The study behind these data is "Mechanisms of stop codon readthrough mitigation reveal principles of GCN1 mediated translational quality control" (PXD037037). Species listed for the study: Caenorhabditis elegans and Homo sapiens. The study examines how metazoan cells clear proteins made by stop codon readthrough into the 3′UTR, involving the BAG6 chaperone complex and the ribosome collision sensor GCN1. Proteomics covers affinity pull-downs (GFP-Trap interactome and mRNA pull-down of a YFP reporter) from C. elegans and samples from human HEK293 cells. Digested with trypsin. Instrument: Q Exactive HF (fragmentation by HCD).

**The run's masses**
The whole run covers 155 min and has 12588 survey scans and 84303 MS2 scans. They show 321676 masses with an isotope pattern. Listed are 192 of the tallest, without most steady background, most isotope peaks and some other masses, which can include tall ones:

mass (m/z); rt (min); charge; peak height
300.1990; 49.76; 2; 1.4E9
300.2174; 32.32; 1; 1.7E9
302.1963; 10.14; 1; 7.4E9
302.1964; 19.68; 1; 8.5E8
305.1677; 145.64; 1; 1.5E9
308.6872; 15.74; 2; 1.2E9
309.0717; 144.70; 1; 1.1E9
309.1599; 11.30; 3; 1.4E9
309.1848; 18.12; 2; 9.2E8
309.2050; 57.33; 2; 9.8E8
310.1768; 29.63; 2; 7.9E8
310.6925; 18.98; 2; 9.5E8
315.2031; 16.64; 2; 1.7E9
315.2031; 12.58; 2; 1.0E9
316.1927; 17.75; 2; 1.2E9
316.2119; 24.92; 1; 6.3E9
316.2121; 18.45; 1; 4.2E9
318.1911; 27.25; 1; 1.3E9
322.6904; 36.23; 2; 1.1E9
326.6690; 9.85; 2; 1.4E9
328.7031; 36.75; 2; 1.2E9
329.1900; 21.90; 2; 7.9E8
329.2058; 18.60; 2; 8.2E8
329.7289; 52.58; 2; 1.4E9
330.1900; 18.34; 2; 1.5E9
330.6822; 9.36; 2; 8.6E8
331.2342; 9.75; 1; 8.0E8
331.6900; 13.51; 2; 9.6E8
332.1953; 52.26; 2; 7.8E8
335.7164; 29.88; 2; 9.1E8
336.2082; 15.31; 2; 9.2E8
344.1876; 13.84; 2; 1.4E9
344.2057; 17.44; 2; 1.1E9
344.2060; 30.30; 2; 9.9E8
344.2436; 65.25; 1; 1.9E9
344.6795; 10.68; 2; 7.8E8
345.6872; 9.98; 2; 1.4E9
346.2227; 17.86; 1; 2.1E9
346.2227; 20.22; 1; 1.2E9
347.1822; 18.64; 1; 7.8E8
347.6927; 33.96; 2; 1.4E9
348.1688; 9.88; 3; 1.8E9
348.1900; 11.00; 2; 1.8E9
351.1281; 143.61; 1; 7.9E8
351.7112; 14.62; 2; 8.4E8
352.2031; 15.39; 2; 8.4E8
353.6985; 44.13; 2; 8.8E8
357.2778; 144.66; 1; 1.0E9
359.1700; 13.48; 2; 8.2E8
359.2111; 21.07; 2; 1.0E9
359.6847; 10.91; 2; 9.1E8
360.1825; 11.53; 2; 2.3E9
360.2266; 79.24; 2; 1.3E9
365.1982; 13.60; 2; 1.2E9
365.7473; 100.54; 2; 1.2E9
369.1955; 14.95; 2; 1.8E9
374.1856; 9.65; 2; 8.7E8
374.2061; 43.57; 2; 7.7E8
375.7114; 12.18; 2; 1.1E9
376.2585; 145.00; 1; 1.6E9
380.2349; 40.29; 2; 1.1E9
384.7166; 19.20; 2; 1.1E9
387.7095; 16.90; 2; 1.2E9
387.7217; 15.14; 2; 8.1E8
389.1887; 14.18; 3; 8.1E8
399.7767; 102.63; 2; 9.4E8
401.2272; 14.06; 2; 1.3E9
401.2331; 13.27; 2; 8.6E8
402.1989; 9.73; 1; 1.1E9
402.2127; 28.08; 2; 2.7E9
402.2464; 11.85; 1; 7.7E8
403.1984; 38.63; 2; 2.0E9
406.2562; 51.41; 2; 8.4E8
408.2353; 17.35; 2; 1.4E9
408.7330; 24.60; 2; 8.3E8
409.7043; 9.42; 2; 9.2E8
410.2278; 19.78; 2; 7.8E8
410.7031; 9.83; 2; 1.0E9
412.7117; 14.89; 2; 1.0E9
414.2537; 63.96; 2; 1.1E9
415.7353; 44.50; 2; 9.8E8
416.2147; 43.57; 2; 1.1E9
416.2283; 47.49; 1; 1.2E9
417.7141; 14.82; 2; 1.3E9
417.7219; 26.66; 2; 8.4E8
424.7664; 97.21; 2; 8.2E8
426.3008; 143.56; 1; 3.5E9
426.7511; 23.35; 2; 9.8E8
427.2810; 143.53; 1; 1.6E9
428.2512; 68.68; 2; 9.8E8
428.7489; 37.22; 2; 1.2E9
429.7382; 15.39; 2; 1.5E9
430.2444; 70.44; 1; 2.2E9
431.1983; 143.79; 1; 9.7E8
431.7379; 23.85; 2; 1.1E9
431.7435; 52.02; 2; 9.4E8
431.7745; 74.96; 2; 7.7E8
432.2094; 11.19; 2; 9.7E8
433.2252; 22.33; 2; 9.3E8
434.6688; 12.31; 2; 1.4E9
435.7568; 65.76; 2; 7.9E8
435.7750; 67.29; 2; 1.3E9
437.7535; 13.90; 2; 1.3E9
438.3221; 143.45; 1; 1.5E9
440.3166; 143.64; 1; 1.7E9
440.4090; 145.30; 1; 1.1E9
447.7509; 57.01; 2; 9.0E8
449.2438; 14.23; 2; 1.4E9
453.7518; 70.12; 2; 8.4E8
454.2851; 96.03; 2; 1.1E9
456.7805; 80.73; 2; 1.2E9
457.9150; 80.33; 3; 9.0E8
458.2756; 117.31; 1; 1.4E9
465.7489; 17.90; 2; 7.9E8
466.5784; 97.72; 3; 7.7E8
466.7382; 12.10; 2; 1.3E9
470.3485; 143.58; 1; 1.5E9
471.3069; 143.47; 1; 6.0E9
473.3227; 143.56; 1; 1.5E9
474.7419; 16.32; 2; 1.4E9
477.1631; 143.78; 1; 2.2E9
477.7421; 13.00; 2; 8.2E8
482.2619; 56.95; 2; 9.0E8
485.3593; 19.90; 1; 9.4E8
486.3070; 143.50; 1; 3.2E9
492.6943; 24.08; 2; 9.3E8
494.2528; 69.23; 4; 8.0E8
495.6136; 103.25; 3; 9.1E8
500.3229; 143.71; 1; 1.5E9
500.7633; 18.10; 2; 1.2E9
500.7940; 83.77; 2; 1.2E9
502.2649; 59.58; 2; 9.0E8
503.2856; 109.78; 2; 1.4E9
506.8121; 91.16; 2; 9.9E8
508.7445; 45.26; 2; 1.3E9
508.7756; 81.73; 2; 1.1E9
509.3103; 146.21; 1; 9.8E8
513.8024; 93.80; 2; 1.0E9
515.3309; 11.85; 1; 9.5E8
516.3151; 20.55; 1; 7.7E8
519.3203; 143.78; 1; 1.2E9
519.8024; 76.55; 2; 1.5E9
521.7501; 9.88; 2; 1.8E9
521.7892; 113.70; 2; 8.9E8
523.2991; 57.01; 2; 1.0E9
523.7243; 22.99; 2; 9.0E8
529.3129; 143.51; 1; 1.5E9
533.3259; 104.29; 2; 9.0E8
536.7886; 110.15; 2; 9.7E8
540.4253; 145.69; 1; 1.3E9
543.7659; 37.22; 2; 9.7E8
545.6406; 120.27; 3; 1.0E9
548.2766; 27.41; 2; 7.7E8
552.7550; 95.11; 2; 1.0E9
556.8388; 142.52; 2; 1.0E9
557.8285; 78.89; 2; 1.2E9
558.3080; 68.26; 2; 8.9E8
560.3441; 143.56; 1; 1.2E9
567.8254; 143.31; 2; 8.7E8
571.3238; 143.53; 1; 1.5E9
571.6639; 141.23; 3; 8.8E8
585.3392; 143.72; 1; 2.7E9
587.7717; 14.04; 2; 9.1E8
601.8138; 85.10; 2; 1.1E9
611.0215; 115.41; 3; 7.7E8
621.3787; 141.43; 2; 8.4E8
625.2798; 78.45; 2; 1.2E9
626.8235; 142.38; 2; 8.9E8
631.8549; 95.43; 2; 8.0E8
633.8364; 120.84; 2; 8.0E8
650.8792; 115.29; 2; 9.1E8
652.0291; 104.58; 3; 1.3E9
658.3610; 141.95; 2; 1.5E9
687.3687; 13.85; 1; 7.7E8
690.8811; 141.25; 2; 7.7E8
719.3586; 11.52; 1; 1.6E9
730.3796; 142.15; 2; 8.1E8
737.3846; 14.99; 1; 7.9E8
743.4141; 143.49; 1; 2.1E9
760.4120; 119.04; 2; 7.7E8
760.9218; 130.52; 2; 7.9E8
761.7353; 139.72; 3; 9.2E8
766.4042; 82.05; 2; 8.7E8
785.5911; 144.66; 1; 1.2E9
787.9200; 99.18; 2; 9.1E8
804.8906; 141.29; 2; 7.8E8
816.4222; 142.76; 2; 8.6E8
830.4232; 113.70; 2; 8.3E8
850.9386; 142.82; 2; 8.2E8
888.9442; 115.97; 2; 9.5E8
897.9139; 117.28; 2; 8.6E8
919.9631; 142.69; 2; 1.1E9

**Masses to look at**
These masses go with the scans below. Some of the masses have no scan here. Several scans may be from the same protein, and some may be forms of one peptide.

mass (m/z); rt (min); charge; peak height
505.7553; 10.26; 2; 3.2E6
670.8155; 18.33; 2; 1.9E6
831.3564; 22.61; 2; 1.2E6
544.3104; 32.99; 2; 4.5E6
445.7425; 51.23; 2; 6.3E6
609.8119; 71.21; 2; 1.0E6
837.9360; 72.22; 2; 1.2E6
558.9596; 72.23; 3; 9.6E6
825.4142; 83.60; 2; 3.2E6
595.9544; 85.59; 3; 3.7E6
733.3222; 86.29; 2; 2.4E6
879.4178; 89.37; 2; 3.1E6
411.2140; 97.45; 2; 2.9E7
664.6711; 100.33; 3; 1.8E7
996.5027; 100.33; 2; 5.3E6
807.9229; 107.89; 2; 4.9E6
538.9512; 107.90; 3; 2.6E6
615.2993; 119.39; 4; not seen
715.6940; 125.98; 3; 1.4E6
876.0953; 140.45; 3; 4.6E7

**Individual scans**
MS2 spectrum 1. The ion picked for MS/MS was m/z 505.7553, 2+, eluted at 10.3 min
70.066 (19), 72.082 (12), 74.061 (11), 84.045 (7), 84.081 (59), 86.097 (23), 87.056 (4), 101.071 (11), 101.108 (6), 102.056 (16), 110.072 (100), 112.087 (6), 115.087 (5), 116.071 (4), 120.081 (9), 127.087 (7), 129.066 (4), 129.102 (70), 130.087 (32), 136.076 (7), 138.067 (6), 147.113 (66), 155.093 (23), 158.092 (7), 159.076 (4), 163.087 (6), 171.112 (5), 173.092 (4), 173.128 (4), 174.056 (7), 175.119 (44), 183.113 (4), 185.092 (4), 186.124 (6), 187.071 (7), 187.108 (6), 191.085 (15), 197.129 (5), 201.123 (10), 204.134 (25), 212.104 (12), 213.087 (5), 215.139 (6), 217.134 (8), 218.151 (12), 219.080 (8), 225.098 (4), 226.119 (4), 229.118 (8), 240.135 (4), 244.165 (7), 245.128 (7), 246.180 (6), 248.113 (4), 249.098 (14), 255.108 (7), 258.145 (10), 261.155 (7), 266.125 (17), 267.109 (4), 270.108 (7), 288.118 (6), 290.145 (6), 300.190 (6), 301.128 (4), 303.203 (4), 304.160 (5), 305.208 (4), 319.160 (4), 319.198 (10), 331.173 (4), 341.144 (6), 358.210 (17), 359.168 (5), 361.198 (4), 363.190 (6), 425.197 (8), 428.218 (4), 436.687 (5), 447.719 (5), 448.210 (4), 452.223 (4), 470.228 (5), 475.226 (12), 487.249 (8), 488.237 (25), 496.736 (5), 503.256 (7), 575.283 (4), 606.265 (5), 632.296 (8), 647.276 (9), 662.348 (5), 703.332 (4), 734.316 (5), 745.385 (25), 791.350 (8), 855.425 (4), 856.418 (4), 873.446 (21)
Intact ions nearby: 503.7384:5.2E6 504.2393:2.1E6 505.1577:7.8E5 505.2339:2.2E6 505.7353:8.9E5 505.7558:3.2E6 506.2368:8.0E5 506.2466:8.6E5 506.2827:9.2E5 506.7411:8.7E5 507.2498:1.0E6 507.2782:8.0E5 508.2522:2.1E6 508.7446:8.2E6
Fragment ions: 84.045: immonium E-H2O | 86.097: immonium L/I | 101.071: immonium Q | 102.056: immonium E | 110.072: immonium H | 112.087: immonium R-NH3 | 158.092: y1-NH3 | 175.119: y1 | 248.113: b2-H2O | 249.098: b2-NH3 | 266.125: b2 | 304.160: y2 | 361.198: b3-H2O | 428.218: y7-H2O++ | 503.256: y4 | 632.296: y5 | 745.385: y6 | 855.425: y7-H2O | 856.418: y7-NH3 | 873.446: y7
Best match: HQLEQAER
Estimated probability: 0.99

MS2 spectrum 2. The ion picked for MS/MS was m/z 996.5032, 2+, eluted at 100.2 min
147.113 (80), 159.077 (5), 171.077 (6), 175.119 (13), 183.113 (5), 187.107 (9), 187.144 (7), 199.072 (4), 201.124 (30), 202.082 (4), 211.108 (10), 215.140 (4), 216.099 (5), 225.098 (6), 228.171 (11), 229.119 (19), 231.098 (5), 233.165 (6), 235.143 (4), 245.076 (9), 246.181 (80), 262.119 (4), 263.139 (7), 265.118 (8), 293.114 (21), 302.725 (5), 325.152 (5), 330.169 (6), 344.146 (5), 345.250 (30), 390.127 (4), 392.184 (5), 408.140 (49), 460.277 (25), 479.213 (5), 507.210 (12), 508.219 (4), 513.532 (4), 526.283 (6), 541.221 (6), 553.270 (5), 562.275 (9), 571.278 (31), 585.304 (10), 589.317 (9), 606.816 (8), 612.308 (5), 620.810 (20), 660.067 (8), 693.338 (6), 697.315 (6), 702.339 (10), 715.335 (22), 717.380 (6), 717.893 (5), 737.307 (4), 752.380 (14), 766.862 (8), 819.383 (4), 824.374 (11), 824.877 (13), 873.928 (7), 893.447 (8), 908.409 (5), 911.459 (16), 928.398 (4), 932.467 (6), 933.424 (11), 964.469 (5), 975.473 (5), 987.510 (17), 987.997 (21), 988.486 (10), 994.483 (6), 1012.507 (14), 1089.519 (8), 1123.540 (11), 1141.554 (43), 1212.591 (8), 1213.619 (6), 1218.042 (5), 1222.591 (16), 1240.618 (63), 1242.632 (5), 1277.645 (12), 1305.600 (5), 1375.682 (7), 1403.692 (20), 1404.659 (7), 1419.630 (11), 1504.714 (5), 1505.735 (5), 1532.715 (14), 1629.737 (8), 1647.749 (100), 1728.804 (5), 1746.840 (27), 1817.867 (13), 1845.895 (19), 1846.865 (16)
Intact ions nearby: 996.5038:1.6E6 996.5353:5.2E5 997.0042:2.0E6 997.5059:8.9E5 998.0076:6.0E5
Fragment ions: 147.113: y1 | 201.124: a2 | 202.082: internal NS | 211.108: b2-H2O | 228.171: y2-H2O | 229.119: b2 | 231.098: internal TE | 235.143: internal VY-CO | 245.076: internal ED | 246.181: y2 | 263.139: internal VY | 265.118: internal YE-CO | 293.114: internal YE | 325.152: b3-H2O | 344.146: internal EDV | 345.250: y3 | 390.127: internal YED-H2O | 392.184: internal EVY | 408.140: internal YED | 460.277: y4 | 507.210: internal VYED | 526.283: internal PVTEV | 541.221: b5-H2O | 562.275: b10-H2O++ | 571.278: b10++ | 589.317: y5 | 612.308: b11-NH3++ | 620.810: b11++ | 693.338: b12-H2O++ | 697.315: b6-H2O | 702.339: b12++ | 715.335: b6 | 717.380: y12++ | 752.380: y6 | 766.862: b13++ | 824.374: b14++ | 824.877: b14++ 13C | 873.928: b15++ | 893.447: b8-H2O | 911.459: b8 | 987.510: p-H2O++ | 987.997: p-NH3++ | 994.483: b9-H2O | 1012.507: b9 | 1123.540: b10-H2O | 1141.554: b10 | 1222.591: b11-H2O | 1240.618: b11 | 1277.645: y11 | 1375.682: a12 | 1403.692: b12 | 1532.715: b13 | 1629.737: b14-H2O | 1647.749: b14 | 1728.804: b15-H2O | 1746.840: b15 | 1845.895: b16
Best match: EVNSERPVTEVYEDVVK
Estimated probability: 0.99

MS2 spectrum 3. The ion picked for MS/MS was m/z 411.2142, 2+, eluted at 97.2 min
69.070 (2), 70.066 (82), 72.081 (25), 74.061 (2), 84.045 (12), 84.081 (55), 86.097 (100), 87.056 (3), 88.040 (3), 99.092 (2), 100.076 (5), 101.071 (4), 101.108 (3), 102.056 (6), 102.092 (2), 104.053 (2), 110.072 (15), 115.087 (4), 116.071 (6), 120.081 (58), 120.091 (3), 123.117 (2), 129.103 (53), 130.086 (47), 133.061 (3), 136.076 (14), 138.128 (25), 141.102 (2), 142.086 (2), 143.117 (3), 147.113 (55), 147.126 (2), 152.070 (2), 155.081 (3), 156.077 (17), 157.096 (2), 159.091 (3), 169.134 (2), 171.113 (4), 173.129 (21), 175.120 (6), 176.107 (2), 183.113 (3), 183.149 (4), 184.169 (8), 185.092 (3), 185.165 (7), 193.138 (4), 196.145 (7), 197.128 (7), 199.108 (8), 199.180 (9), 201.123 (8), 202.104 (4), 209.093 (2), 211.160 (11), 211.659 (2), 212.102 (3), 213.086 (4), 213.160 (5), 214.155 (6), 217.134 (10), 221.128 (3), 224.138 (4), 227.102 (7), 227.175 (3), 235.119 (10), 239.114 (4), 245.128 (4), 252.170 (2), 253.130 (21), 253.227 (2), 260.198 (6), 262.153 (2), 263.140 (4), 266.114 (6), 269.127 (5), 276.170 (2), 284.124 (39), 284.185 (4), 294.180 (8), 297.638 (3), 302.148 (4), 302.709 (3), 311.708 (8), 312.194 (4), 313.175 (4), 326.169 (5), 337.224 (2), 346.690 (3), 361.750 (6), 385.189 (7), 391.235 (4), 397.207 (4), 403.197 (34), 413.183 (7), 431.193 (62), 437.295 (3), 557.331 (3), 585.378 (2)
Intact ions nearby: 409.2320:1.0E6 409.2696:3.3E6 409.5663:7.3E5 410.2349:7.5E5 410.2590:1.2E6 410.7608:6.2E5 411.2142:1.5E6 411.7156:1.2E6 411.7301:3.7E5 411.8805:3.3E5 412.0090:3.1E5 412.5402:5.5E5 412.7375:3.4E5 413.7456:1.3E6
Fragment ions: none
Best match: no peptide assigned

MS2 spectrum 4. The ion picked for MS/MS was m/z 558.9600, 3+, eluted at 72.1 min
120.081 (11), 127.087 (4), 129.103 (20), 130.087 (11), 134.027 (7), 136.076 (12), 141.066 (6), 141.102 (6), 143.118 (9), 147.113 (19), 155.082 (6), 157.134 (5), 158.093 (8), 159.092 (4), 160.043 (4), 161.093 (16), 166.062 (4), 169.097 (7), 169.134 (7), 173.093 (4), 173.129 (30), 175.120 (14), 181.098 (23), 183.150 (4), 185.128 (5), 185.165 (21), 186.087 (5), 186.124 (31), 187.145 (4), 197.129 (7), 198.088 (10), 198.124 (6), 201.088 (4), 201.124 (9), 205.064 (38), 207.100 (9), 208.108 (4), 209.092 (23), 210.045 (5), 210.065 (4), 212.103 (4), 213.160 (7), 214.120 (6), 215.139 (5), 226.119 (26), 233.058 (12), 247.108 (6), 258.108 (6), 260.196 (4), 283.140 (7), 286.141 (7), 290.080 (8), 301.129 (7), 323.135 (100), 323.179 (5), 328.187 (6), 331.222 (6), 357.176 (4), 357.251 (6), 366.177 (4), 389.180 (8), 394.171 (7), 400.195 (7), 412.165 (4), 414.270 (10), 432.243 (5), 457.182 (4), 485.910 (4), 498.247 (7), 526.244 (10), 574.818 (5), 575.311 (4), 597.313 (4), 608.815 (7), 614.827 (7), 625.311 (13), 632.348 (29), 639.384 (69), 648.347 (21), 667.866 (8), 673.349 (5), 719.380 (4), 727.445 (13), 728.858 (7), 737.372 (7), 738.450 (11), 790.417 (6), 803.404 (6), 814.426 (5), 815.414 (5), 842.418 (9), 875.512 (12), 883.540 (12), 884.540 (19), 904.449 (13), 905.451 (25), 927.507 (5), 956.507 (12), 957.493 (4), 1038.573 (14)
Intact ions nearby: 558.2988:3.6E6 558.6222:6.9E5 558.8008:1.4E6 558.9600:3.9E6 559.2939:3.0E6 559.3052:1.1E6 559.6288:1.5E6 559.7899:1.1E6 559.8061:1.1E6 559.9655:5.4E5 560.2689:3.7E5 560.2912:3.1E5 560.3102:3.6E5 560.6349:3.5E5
Fragment ions: 129.103: y1-H2O | 130.087: y1-NH3 | 136.076: immonium Y | 147.113: y1 | 209.092: b2-H2O | 260.196: y2 | 283.140: internal PNA | 323.135: b3-H2O | 357.251: y3 | 389.180: internal PQY | 394.171: b4-H2O | 400.195: internal YHV | 414.270: y4 | 526.244: internal PQYH | 575.311: y10-NH3++ | 625.311: internal PQYHV | 632.348: y11++ | 639.384: y6 | 667.866: y12++ | 738.450: y7 | 875.512: y8 | 1038.573: y9
Best match: EPNAPQYHVPQGPIK
Estimated probability: 0.99

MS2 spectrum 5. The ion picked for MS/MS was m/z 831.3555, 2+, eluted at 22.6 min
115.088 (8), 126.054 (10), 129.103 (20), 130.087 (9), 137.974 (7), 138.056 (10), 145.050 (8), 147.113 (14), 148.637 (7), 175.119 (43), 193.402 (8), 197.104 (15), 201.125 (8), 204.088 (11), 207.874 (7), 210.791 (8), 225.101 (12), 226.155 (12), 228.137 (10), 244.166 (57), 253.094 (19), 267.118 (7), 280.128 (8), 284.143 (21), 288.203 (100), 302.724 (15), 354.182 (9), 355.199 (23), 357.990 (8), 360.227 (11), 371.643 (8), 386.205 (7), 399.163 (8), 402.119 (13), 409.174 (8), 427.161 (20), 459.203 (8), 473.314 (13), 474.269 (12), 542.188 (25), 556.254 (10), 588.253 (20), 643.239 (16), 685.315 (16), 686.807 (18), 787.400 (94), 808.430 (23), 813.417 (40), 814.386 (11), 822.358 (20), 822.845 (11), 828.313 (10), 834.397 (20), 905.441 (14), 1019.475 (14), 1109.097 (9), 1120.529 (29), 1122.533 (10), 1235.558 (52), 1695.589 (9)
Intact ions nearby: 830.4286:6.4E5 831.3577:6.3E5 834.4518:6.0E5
Fragment ions: 175.119: y1 | 288.203: y2 | 386.205: y3-NH3 | 399.163: a4 | 427.161: b4 | 542.188: b5 | 643.239: b6 | 686.807: y12++ | 822.358: p-H2O++ | 822.845: p-NH3++ | 828.313: b8 | 834.397: y7 | 905.441: y8 | 1019.475: y9 | 1120.529: y10 | 1235.558: y11
Best match: DSSHDTNASNETDIR
Estimated probability: 0.99

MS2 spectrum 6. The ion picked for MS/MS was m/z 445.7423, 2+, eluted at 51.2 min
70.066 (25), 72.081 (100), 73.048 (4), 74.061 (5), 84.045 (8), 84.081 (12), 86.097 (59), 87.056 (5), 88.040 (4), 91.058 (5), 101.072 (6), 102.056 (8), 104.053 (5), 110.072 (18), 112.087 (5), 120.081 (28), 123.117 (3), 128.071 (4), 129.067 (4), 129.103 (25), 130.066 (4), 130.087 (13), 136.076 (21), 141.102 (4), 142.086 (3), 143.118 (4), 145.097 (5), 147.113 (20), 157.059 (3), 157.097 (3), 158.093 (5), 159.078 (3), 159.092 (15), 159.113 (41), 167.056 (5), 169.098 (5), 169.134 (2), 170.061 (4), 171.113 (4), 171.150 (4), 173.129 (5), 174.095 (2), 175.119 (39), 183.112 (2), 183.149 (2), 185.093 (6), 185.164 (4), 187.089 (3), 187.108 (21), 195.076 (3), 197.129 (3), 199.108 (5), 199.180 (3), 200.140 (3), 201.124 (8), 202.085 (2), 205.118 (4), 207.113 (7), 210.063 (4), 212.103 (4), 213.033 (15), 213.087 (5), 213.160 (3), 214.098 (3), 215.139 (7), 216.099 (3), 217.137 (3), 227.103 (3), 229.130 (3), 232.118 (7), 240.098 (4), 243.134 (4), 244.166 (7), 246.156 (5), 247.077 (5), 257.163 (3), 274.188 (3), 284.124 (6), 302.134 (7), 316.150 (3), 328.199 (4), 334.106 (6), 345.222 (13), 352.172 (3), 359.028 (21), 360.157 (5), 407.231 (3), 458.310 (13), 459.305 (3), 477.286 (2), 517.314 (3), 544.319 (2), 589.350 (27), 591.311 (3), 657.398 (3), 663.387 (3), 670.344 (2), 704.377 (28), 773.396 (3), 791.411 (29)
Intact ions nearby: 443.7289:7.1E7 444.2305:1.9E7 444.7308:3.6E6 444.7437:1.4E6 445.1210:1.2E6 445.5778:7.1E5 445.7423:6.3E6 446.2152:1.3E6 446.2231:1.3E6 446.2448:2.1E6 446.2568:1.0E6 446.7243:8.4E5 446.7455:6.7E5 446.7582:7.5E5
Fragment ions: 72.081: immonium V | 86.097: immonium L/I | 88.040: immonium D | 104.053: immonium M | 112.087: immonium R-NH3 | 143.118: internal VA-CO | 158.093: y1-NH3 | 159.113: a2 | 169.098: b2-H2O | 171.113: internal VA | 175.119: y1 | 185.164: internal IV-CO | 187.108: b2 | 213.160: internal IV | 229.130: y2-NH3 | 246.156: y2 | 247.077: internal DM | 284.124: b3-H2O | 302.134: b3 | 328.199: y3-NH3 | 334.106: internal SDM | 345.222: y3 | 360.157: internal DMI | 458.310: y4 | 589.350: y5 | 704.377: y6 | 773.396: y7-H2O | 791.411: y7
Best match: VSDMIVAR
Estimated probability: 0.99

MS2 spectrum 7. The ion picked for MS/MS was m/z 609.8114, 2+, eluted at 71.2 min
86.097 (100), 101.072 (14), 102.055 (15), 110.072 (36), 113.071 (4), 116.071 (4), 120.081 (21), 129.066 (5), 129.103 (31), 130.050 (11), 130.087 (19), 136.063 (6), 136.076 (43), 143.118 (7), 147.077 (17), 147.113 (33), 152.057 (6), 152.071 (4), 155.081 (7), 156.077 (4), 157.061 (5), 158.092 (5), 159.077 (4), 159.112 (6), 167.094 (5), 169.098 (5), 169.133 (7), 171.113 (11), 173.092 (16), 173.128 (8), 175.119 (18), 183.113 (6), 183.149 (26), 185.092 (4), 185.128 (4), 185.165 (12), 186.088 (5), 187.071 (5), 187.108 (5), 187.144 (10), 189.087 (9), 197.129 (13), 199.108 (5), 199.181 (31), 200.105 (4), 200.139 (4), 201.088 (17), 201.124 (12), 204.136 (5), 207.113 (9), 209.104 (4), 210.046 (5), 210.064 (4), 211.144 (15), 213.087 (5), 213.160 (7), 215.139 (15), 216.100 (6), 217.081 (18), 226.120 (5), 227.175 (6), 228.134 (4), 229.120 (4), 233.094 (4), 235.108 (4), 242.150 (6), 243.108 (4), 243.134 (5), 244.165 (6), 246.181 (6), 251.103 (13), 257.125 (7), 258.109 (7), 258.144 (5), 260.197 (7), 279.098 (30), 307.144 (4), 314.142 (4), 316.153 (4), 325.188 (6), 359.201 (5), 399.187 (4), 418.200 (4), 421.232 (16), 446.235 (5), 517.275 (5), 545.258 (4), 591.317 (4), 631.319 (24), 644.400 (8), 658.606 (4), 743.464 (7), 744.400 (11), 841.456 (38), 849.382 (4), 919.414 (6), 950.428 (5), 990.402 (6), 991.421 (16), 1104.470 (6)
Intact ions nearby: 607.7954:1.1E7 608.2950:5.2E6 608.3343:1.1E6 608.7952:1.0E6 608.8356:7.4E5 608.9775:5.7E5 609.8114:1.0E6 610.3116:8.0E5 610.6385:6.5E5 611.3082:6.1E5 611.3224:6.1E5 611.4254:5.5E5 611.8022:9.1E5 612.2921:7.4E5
Fragment ions: 86.097: immonium L/I | 136.076: immonium Y | 158.092: y1-NH3 | 175.119: y1 | 251.103: a2 | 279.098: b2 | 325.188: internal PIN | 359.201: y3 | 421.232: y8++ | 446.235: y4 | 517.275: y5 | 631.319: y6 | 744.400: y7 | 841.456: y8
Best match: YDVPINASPSR
Estimated probability: 0.99

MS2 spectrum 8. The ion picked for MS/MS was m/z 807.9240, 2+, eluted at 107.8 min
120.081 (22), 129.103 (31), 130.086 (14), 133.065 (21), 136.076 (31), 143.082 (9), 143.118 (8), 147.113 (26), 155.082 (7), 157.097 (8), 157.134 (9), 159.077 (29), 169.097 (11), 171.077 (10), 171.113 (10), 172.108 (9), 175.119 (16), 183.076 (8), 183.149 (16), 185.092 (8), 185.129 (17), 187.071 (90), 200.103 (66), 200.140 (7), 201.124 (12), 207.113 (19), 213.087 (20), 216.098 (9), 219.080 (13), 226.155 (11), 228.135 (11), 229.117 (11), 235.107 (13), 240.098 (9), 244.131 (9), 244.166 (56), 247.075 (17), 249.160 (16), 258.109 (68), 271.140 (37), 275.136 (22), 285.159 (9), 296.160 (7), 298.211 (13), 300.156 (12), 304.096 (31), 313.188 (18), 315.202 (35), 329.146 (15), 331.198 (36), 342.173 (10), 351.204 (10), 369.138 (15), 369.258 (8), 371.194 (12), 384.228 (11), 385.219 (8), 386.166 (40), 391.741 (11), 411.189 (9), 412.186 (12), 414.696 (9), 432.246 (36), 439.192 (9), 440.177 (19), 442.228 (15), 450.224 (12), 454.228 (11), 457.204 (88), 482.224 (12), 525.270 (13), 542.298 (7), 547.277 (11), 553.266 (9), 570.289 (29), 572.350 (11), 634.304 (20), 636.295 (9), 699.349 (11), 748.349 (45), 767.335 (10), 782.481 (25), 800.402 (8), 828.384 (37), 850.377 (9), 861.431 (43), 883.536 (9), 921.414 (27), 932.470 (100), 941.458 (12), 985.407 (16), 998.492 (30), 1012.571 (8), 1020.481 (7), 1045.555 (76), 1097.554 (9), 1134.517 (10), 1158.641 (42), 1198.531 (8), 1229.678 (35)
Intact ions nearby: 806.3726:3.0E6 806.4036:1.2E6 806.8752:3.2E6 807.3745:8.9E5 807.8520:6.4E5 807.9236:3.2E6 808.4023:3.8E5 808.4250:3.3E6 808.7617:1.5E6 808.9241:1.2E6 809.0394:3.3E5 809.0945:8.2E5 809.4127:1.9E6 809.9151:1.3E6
Fragment ions: 129.103: y1-H2O | 130.086: y1-NH3 | 143.082: internal AA | 147.113: y1 | 157.097: internal SP-CO | 157.134: internal AL-CO | 159.077: a2 | 172.108: internal AQ-CO | 185.092: internal SP | 185.129: internal AL | 187.071: b2 | 200.103: internal AQ | 200.140: internal IN-CO | 226.155: y2-H2O | 228.135: internal IN | 240.098: b3-H2O | 244.166: y2 | 258.109: b3 | 271.140: internal AAQ | 298.211: internal ALI | 313.188: y3-H2O | 331.198: y3 | 369.138: b4-NH3 | 384.228: internal AQAL | 386.166: b4 | 432.246: y4 | 439.192: b5-H2O | 440.177: b5-NH3 | 457.204: b5 | 542.298: a6 | 547.277: y5 | 553.266: b6-NH3 | 570.289: b6 | 634.304: y6 | 748.349: y7 | 861.431: y8 | 932.470: y9 | 1045.555: y10 | 1158.641: y11 | 1229.678: y12
Best match: DAAQALIAINSDTSPK
Estimated probability: 0.99
Probably co-isolated: DMGLNVAM[Oxidation]MADSTSR (2+, m/z 807.85): 175.119: y1 | 247.075: b2 | 304.096: b3 | 636.295: y6 | 767.335: y7 | 985.407: y9

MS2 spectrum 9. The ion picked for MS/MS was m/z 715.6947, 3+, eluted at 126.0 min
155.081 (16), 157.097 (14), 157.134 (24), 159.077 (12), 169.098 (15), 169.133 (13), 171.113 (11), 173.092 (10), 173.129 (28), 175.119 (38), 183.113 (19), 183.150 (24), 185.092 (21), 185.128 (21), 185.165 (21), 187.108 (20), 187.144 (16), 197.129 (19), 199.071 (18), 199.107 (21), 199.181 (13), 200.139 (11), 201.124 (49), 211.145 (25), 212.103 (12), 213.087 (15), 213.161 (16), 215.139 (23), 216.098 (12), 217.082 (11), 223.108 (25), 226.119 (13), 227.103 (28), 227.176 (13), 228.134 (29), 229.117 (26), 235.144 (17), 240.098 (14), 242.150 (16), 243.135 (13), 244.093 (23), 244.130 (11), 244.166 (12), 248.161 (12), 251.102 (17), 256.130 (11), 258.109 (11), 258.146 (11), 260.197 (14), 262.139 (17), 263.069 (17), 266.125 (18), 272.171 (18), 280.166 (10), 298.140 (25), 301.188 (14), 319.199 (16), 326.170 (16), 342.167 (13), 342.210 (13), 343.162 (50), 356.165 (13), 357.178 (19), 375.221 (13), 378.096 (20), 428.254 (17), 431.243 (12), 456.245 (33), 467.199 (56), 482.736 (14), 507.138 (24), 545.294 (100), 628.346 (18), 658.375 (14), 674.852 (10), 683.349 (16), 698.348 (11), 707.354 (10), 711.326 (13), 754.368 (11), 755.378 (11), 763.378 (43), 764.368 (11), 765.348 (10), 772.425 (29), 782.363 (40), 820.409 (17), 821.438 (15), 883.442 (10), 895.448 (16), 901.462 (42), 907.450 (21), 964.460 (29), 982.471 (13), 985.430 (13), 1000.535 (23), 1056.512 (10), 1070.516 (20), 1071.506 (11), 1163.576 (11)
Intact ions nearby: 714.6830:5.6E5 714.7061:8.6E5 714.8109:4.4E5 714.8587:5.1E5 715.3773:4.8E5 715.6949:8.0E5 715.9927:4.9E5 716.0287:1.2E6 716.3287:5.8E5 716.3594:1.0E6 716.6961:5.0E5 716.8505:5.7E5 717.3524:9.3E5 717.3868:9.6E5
Fragment ions: 248.161: y2 | 298.140: internal PEA | 301.188: y3-H2O | 319.199: y3 | 343.162: internal VEN | 356.165: b6++ | 357.178: internal ENL | 456.245: internal VENL | 467.199: b4 | 482.736: b9-H2O++ | 545.294: y5 | 658.375: y6 | 711.326: b6 | 754.368: a7 | 772.425: y7 | 782.363: b7 | 883.442: y8-H2O | 895.448: b8 | 901.462: y8 | 964.460: b9-H2O | 982.471: b9 | 1000.535: y9 | 1163.576: y10
Best match: NSHQPFAISYVENLPEATK
Estimated probability: 0.99

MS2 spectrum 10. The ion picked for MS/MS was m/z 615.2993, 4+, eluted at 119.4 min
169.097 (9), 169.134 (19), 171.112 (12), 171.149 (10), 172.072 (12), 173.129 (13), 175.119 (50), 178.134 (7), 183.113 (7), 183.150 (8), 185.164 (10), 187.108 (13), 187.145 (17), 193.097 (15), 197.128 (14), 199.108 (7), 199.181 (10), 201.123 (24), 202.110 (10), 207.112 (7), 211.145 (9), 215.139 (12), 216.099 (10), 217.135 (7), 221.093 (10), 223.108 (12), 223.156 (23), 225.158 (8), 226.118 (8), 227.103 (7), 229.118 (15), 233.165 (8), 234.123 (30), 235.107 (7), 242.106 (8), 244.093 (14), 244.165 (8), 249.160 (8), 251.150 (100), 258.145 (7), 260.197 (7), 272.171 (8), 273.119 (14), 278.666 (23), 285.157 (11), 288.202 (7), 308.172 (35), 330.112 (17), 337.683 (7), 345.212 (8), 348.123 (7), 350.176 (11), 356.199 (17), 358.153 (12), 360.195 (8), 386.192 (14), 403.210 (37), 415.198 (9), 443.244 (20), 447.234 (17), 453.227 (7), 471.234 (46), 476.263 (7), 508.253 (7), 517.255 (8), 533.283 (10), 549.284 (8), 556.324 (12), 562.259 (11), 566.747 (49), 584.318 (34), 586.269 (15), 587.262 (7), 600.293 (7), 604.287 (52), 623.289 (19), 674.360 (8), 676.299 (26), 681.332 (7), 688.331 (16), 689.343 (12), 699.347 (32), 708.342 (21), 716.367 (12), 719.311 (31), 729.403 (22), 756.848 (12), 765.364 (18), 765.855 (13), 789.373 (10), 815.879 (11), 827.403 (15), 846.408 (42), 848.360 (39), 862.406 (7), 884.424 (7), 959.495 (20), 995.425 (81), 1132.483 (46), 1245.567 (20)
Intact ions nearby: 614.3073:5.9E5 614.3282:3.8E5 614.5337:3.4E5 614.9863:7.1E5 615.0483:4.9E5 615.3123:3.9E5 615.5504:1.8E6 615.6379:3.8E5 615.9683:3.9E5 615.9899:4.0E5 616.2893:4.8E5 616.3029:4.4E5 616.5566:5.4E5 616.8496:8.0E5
Fragment ions: 171.112: internal GI | 172.072: internal NG | 175.119: y1 | 193.097: internal GY-CO | 201.123: internal ID-CO | 202.110: y3++ | 216.099: internal TN | 221.093: internal GY | 223.156: a2 | 229.118: internal ID | 244.093: internal DQ | 251.150: b2 | 273.119: internal TNG | 285.157: internal NGI | 308.172: b3 | 350.176: b6++ | 358.153: internal HGY | 403.210: y3 | 453.227: b4-H2O | 471.234: b4 | 517.255: y4 | 556.324: a5 | 566.747: y9++ | 584.318: b5 | 586.269: y5-H2O | 587.262: y5-NH3 | 604.287: y5 | 623.289: y10++ | 681.332: b6-H2O | 699.347: b6 | 708.342: y12++ | 719.311: y6 | 756.848: y13-NH3++ | 765.364: y13++ | 815.879: y14++ | 827.403: b7 | 848.360: y7 | 995.425: y8 | 1132.483: y9 | 1245.567: y10
Best match: LHGYIDQTNGILHFEDSNPMR as its M+1 isotope
Estimated probability: 0.98

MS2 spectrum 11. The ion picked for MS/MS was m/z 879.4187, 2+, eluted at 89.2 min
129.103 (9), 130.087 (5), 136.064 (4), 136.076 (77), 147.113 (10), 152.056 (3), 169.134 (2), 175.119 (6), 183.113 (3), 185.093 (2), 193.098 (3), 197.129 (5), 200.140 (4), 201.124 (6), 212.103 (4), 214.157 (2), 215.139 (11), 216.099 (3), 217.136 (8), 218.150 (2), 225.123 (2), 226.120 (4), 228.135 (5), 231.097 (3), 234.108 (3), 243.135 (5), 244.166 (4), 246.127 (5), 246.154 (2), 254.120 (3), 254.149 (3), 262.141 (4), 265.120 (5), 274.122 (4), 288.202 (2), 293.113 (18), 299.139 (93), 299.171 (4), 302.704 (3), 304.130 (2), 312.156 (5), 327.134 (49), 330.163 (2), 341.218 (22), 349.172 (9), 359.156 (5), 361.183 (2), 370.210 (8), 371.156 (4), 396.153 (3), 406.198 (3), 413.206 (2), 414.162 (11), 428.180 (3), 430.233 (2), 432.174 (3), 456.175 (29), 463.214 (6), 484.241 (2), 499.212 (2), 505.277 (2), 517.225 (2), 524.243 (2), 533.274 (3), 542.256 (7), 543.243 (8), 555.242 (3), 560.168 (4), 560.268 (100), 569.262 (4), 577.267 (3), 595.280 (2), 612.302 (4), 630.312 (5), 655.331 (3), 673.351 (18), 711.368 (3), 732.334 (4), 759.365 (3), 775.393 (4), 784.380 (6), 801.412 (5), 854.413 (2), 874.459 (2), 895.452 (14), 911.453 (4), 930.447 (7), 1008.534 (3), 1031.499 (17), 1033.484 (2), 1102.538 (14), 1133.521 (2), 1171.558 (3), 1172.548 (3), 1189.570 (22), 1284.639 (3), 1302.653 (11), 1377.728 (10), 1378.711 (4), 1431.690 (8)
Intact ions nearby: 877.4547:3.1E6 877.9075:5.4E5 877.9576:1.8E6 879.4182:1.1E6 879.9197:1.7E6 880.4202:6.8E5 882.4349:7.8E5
Fragment ions: 129.103: y1-H2O | 130.087: y1-NH3 | 136.076: immonium Y | 147.113: y1 | 183.113: internal LS-H2O | 201.124: internal LS | 212.103: internal PN | 215.139: internal EL-CO | 225.123: internal EL-H2O | 231.097: internal TE | 243.135: internal EL | 262.141: y2 | 265.120: internal YE-CO | 293.113: internal YE | 299.139: a2 | 312.156: internal ELS-H2O | 327.134: b2 | 330.163: internal ELS | 349.172: y3 | 359.156: internal TEQ | 406.198: internal YEL | 414.162: internal PNSD | 428.180: a3 | 456.175: b3 | 463.214: y4 | 542.256: y5-H2O | 543.243: y5-NH3 | 560.268: y5 | 569.262: b4 | 673.351: y6 | 784.380: y7-NH3 | 801.412: y7 | 930.447: y8 | 1031.499: y9 | 1102.538: y10 | 1171.558: y11-H2O | 1172.548: y11-NH3 | 1189.570: y11 | 1284.639: y12-H2O | 1302.653: y12 | 1431.690: y13
Best match: YYELSATEQLPNSDK
Estimated probability: 0.99

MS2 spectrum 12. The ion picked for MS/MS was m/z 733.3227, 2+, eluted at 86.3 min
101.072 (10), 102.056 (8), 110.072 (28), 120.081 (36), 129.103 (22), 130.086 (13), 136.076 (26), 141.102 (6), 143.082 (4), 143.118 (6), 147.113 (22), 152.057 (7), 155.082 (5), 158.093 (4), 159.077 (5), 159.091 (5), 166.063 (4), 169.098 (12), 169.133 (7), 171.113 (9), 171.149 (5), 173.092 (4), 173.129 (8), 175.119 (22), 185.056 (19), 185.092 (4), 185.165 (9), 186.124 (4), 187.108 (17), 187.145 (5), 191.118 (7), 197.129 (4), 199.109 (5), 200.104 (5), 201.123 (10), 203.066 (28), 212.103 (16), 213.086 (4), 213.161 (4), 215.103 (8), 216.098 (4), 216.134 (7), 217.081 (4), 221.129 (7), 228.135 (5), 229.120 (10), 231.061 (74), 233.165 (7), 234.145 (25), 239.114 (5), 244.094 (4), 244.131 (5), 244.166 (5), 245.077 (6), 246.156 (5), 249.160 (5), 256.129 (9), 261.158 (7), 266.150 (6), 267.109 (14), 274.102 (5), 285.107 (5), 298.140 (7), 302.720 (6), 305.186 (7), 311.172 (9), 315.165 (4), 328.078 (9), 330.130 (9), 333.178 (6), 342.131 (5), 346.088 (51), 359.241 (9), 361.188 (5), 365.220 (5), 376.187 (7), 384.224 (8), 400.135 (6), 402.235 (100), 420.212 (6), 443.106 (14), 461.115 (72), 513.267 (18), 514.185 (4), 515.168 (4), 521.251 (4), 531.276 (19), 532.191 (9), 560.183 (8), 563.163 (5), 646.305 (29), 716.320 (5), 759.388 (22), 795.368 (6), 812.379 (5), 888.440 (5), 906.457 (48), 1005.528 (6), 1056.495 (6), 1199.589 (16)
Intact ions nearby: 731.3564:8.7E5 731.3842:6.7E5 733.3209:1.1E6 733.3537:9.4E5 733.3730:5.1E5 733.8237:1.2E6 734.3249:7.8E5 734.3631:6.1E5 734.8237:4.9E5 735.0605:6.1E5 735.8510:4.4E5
Fragment ions: 102.056: immonium E | 120.081: immonium F | 129.103: y1-H2O | 130.086: y1-NH3 | 141.102: internal PA-CO | 147.113: y1 | 159.077: internal AS | 169.098: internal PA | 187.108: internal DV-CO | 201.123: internal ID-CO | 203.066: a2 | 215.103: internal DV | 216.134: y2-H2O | 217.081: internal DE-CO | 229.120: internal ID | 231.061: b2 | 233.165: internal FI-CO | 234.145: y2 | 245.077: internal DE | 256.129: internal PAS | 261.158: internal FI | 298.140: internal EPA | 305.186: y3 | 328.078: b3-H2O | 330.130: internal DDV | 342.131: internal DEP | 346.088: b3 | 376.187: internal FID | 384.224: y4-H2O | 402.235: y4 | 443.106: b4-H2O | 461.115: b4 | 513.267: y5-H2O | 531.276: y5 | 532.191: a5 | 560.183: b5 | 646.305: y6 | 759.388: y7 | 888.440: y8-H2O | 906.457: y8 | 1005.528: y9
Best match: DDDDVFIDEPASK
Estimated probability: 0.99

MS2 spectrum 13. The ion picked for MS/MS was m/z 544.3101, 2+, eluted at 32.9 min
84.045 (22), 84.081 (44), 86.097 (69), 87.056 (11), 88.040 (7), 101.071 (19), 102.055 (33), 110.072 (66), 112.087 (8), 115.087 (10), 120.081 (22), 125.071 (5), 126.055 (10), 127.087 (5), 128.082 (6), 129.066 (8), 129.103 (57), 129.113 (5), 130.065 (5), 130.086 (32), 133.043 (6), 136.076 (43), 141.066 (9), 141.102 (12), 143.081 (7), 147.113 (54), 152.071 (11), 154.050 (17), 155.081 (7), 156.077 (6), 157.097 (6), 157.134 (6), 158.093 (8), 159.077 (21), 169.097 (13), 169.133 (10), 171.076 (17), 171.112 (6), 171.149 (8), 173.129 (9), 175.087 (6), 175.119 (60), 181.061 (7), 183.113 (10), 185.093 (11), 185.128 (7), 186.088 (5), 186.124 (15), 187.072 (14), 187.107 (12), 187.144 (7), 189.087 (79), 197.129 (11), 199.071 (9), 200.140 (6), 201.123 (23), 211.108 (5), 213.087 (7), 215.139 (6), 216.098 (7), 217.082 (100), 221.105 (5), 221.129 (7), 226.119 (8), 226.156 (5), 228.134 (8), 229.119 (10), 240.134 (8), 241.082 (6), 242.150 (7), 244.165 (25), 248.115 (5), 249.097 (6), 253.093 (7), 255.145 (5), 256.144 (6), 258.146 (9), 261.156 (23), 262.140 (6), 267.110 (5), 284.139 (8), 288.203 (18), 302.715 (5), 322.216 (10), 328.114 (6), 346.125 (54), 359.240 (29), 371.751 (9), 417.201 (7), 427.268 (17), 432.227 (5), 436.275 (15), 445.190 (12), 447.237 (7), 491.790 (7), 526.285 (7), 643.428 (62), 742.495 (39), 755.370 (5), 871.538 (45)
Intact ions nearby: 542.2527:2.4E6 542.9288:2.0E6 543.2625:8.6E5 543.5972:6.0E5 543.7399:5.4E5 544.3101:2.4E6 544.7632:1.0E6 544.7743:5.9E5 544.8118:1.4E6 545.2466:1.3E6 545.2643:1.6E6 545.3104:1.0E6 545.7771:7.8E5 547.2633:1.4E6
Fragment ions: 84.045: immonium E-H2O | 84.081: immonium K-NH3 | 86.097: immonium L/I | 102.055: immonium E | 112.087: immonium R-NH3 | 129.103: y1-H2O | 129.113: immonium R | 130.086: y1-NH3 | 147.113: y1 | 186.124: y2-H2O | 187.107: y2-NH3 | 189.087: a2 | 199.071: b2-H2O | 217.082: b2 | 228.134: internal GLG | 322.216: y6++ | 328.114: b3-H2O | 346.125: b3 | 371.751: y7++ | 417.201: a4 | 427.268: y8-H2O++ | 436.275: y8++ | 445.190: b4 | 491.790: y9-H2O++ | 643.428: y6 | 742.495: y7 | 871.538: y8
Best match: SEEVLRGLGK
Estimated probability: 0.55

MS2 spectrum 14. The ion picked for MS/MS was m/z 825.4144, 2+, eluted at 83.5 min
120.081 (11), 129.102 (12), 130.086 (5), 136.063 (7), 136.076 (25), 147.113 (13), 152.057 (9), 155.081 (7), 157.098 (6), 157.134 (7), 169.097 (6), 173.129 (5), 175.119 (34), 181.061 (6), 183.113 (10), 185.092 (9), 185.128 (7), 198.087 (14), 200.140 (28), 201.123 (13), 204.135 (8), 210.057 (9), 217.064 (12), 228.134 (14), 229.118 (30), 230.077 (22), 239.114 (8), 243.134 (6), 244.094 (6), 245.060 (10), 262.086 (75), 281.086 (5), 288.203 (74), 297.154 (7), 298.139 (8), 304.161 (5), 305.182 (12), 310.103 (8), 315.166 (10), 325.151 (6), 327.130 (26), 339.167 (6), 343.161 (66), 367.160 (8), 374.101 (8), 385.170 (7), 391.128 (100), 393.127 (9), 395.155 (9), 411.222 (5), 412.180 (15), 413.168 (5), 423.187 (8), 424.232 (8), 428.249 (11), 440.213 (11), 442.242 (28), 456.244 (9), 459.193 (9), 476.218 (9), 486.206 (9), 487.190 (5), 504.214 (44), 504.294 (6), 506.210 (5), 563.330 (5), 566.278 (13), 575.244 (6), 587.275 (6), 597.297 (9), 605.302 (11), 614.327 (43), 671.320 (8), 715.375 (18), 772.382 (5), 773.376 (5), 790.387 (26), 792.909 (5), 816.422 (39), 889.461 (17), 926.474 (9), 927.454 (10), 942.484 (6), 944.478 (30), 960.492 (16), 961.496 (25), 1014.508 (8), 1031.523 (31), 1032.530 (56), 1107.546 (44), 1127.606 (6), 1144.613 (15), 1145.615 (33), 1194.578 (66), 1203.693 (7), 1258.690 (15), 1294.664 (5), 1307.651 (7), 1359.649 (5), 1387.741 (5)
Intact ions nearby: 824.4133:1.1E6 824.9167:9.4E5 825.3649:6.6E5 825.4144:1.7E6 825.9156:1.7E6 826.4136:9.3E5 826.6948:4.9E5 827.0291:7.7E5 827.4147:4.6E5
Fragment ions: 136.076: immonium Y | 175.119: y1 | 201.123: a2 | 229.118: b2 | 288.203: y2 | 315.166: a3 | 325.151: b3-H2O | 327.130: internal PND | 343.161: b3 | 428.249: a4 | 440.213: internal PNDL | 456.244: b4 | 597.297: y5-NH3 | 614.327: y5 | 715.375: y6 | 816.422: y7 | 926.474: y8-H2O | 927.454: y8-NH3 | 944.478: y8 | 1107.546: y9 | 1194.578: y10 | 1307.651: y11
Best match: IDNLSYQTTPNDLR
Estimated probability: 0.99

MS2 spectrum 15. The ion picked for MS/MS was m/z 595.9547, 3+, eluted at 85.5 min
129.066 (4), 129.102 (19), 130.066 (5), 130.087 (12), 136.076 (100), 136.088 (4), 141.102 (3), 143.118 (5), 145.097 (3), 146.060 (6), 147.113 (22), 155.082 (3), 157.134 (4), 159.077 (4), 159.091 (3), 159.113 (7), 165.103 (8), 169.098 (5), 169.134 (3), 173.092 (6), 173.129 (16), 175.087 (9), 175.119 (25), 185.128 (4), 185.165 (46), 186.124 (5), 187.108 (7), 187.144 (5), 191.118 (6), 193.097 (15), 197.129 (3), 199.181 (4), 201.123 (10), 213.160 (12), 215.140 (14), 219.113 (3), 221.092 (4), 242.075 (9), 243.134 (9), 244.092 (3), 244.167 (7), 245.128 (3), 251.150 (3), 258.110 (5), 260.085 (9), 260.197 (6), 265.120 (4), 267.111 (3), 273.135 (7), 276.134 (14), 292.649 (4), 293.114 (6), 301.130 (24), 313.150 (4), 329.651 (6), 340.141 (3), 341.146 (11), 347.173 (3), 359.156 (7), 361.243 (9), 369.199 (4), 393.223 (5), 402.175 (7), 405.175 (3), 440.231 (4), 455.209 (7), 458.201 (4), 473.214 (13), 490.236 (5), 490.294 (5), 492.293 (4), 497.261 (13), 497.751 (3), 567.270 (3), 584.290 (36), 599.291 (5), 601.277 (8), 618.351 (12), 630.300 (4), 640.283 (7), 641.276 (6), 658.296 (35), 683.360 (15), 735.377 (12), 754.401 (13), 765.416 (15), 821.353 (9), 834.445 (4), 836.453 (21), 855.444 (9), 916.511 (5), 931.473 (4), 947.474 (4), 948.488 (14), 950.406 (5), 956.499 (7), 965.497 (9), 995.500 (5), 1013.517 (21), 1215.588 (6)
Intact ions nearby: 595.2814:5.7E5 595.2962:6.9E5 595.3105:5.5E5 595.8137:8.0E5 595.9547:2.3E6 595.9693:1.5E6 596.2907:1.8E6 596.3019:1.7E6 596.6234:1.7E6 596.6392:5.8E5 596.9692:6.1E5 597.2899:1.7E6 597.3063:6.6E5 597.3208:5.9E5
Fragment ions: 129.102: y1-H2O | 130.087: y1-NH3 | 136.076: immonium Y | 145.097: internal TA-CO | 147.113: y1 | 155.082: internal TA-H2O | 173.092: internal TA | 187.144: internal TL-CO | 191.118: internal AF-CO | 193.097: internal GY-CO | 197.129: internal TL-H2O | 215.140: internal TL | 219.113: internal AF | 221.092: internal GY | 258.110: internal QE | 260.197: y2 | 265.120: internal YT | 273.135: a2 | 276.134: internal FQ | 293.114: internal YE | 301.130: b2 | 329.651: b6++ | 341.146: internal QET-H2O | 347.173: internal AFQ | 359.156: internal QET | 361.243: y3 | 402.175: b3 | 405.175: internal FQE | 455.209: b4-H2O | 473.214: b4 | 490.294: y4 | 584.290: y10-H2O++ | 601.277: b5 | 618.351: y5 | 630.300: a6 | 640.283: b6-H2O | 641.276: b6-NH3 | 658.296: b6 | 765.416: y6 | 821.353: b7 | 836.453: y7 | 947.474: y8-H2O | 950.406: b8 | 965.497: y8
Best match: HYTAQGYEAFQETLK
Estimated probability: 0.99

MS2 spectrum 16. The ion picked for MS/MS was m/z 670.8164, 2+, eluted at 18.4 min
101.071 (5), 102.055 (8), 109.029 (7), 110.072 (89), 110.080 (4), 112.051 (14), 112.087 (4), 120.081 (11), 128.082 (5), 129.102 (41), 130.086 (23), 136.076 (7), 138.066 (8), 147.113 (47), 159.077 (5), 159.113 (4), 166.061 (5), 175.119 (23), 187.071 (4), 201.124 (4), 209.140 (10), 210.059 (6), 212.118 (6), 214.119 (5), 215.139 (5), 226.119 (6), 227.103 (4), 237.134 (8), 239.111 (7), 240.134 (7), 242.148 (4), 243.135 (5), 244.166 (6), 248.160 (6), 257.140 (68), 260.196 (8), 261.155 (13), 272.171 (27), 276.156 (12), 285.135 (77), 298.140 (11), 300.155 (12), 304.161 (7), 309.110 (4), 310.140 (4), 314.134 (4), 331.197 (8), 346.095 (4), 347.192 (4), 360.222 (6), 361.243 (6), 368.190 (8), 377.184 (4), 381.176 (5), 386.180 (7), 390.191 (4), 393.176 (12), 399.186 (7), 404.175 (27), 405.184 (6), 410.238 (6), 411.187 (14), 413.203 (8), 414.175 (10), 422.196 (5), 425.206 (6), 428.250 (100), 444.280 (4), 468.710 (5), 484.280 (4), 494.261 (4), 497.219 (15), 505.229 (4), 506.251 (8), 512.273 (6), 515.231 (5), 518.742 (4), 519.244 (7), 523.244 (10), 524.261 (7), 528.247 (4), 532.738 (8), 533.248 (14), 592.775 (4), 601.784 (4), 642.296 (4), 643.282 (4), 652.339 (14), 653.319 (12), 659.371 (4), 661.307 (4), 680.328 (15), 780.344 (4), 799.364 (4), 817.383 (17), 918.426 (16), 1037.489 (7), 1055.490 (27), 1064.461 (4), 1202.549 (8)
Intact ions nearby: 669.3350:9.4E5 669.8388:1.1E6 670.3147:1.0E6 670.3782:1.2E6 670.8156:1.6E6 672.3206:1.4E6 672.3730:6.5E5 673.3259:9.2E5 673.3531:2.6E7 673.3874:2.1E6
Fragment ions: 102.055: immonium E | 110.072: immonium H | 120.081: immonium F | 129.102: y1-H2O | 130.086: y1-NH3 | 147.113: y1 | 159.077: internal EG-CO | 187.071: internal EG | 239.111: internal HT | 257.140: a2 | 276.156: y2 | 285.135: b2 | 347.192: y3 | 386.180: internal FHT | 414.175: internal HFE | 422.196: b3 | 468.710: b7++ | 497.219: b8++ | 505.229: b4-H2O | 519.244: y9-H2O++ | 523.244: b4 | 528.247: y9++ | 532.738: b9++ | 533.248: y5 | 592.775: y10-H2O++ | 601.784: y10++ | 642.296: b5-H2O | 661.307: p-H2O++ | 680.328: y6 | 799.364: y7-H2O | 817.383: y7 | 918.426: y8 | 1037.489: y9-H2O | 1055.490: y9 | 1064.461: b9 | 1202.549: y10
Best match: HFHTHFEGAEK as its M+1 isotope
Estimated probability: 0.99

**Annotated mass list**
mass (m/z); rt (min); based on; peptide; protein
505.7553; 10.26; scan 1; HQLEQAER; maco-1
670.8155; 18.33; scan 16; HFHTHFEGAEK as its M+1 isotope; Lysosomal cobalamin transporter (Q21956)
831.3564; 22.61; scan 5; DSSHDTNASNETDIR; maco-1
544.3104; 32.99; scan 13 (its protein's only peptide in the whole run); SEEVLRGLGK (uncertain); MDN1, if the peptide is right (rests on one peptide)
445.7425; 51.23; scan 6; VSDMIVAR; csn-4
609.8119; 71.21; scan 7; YDVPINASPSR; unc-115
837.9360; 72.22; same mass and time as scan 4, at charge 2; EPNAPQYHVPQGPIK; unc-115
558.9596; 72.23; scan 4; EPNAPQYHVPQGPIK; unc-115
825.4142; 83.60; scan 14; IDNLSYQTTPNDLR; rsp-4
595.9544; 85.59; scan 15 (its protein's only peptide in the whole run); HYTAQGYEAFQETLK; txdc-17 (rests on one peptide)
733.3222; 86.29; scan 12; DDDDVFIDEPASK; Lysosomal cobalamin transporter (Q21956)
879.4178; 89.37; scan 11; YYELSATEQLPNSDK; csn-4
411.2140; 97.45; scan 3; unknown; -
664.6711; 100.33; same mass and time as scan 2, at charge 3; EVNSERPVTEVYEDVVK; C29F7.3
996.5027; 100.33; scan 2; EVNSERPVTEVYEDVVK; C29F7.3
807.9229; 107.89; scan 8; DAAQALIAINSDTSPK; csn-4
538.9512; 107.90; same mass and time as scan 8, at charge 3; DAAQALIAINSDTSPK; csn-4
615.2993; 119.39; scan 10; LHGYIDQTNGILHFEDSNPMR as its M+1 isotope; csn-4
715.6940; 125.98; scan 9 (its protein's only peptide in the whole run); NSHQPFAISYVENLPEATK; alkb-8 (rests on one peptide)
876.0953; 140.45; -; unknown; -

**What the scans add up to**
- Scans 1 and 5: 2 peptides of Macoilin (maco-1, P91193). These scans cover residues 499-513 and 580-587 of its 897 residues.
- Scans 4 and 7: 2 peptides of Putative actin-binding protein UNC-115 (unc-115, O77133). These scans cover residues 297-311 and 471-481 of its 639 residues.
- Scans 6, 8, 10 and 11: 4 peptides of COP9 signalosome complex subunit 4 (csn-4, Q9N359). These scans cover residues 129-144, 221-235, 360-380 and 396-403 of its 412 residues.
- Scans 12 and 16: 2 peptides of Lysosomal cobalamin transporter (CELE_R12C12.9, Q21956). These scans cover residues 154-164 and 234-246 of its 250 residues.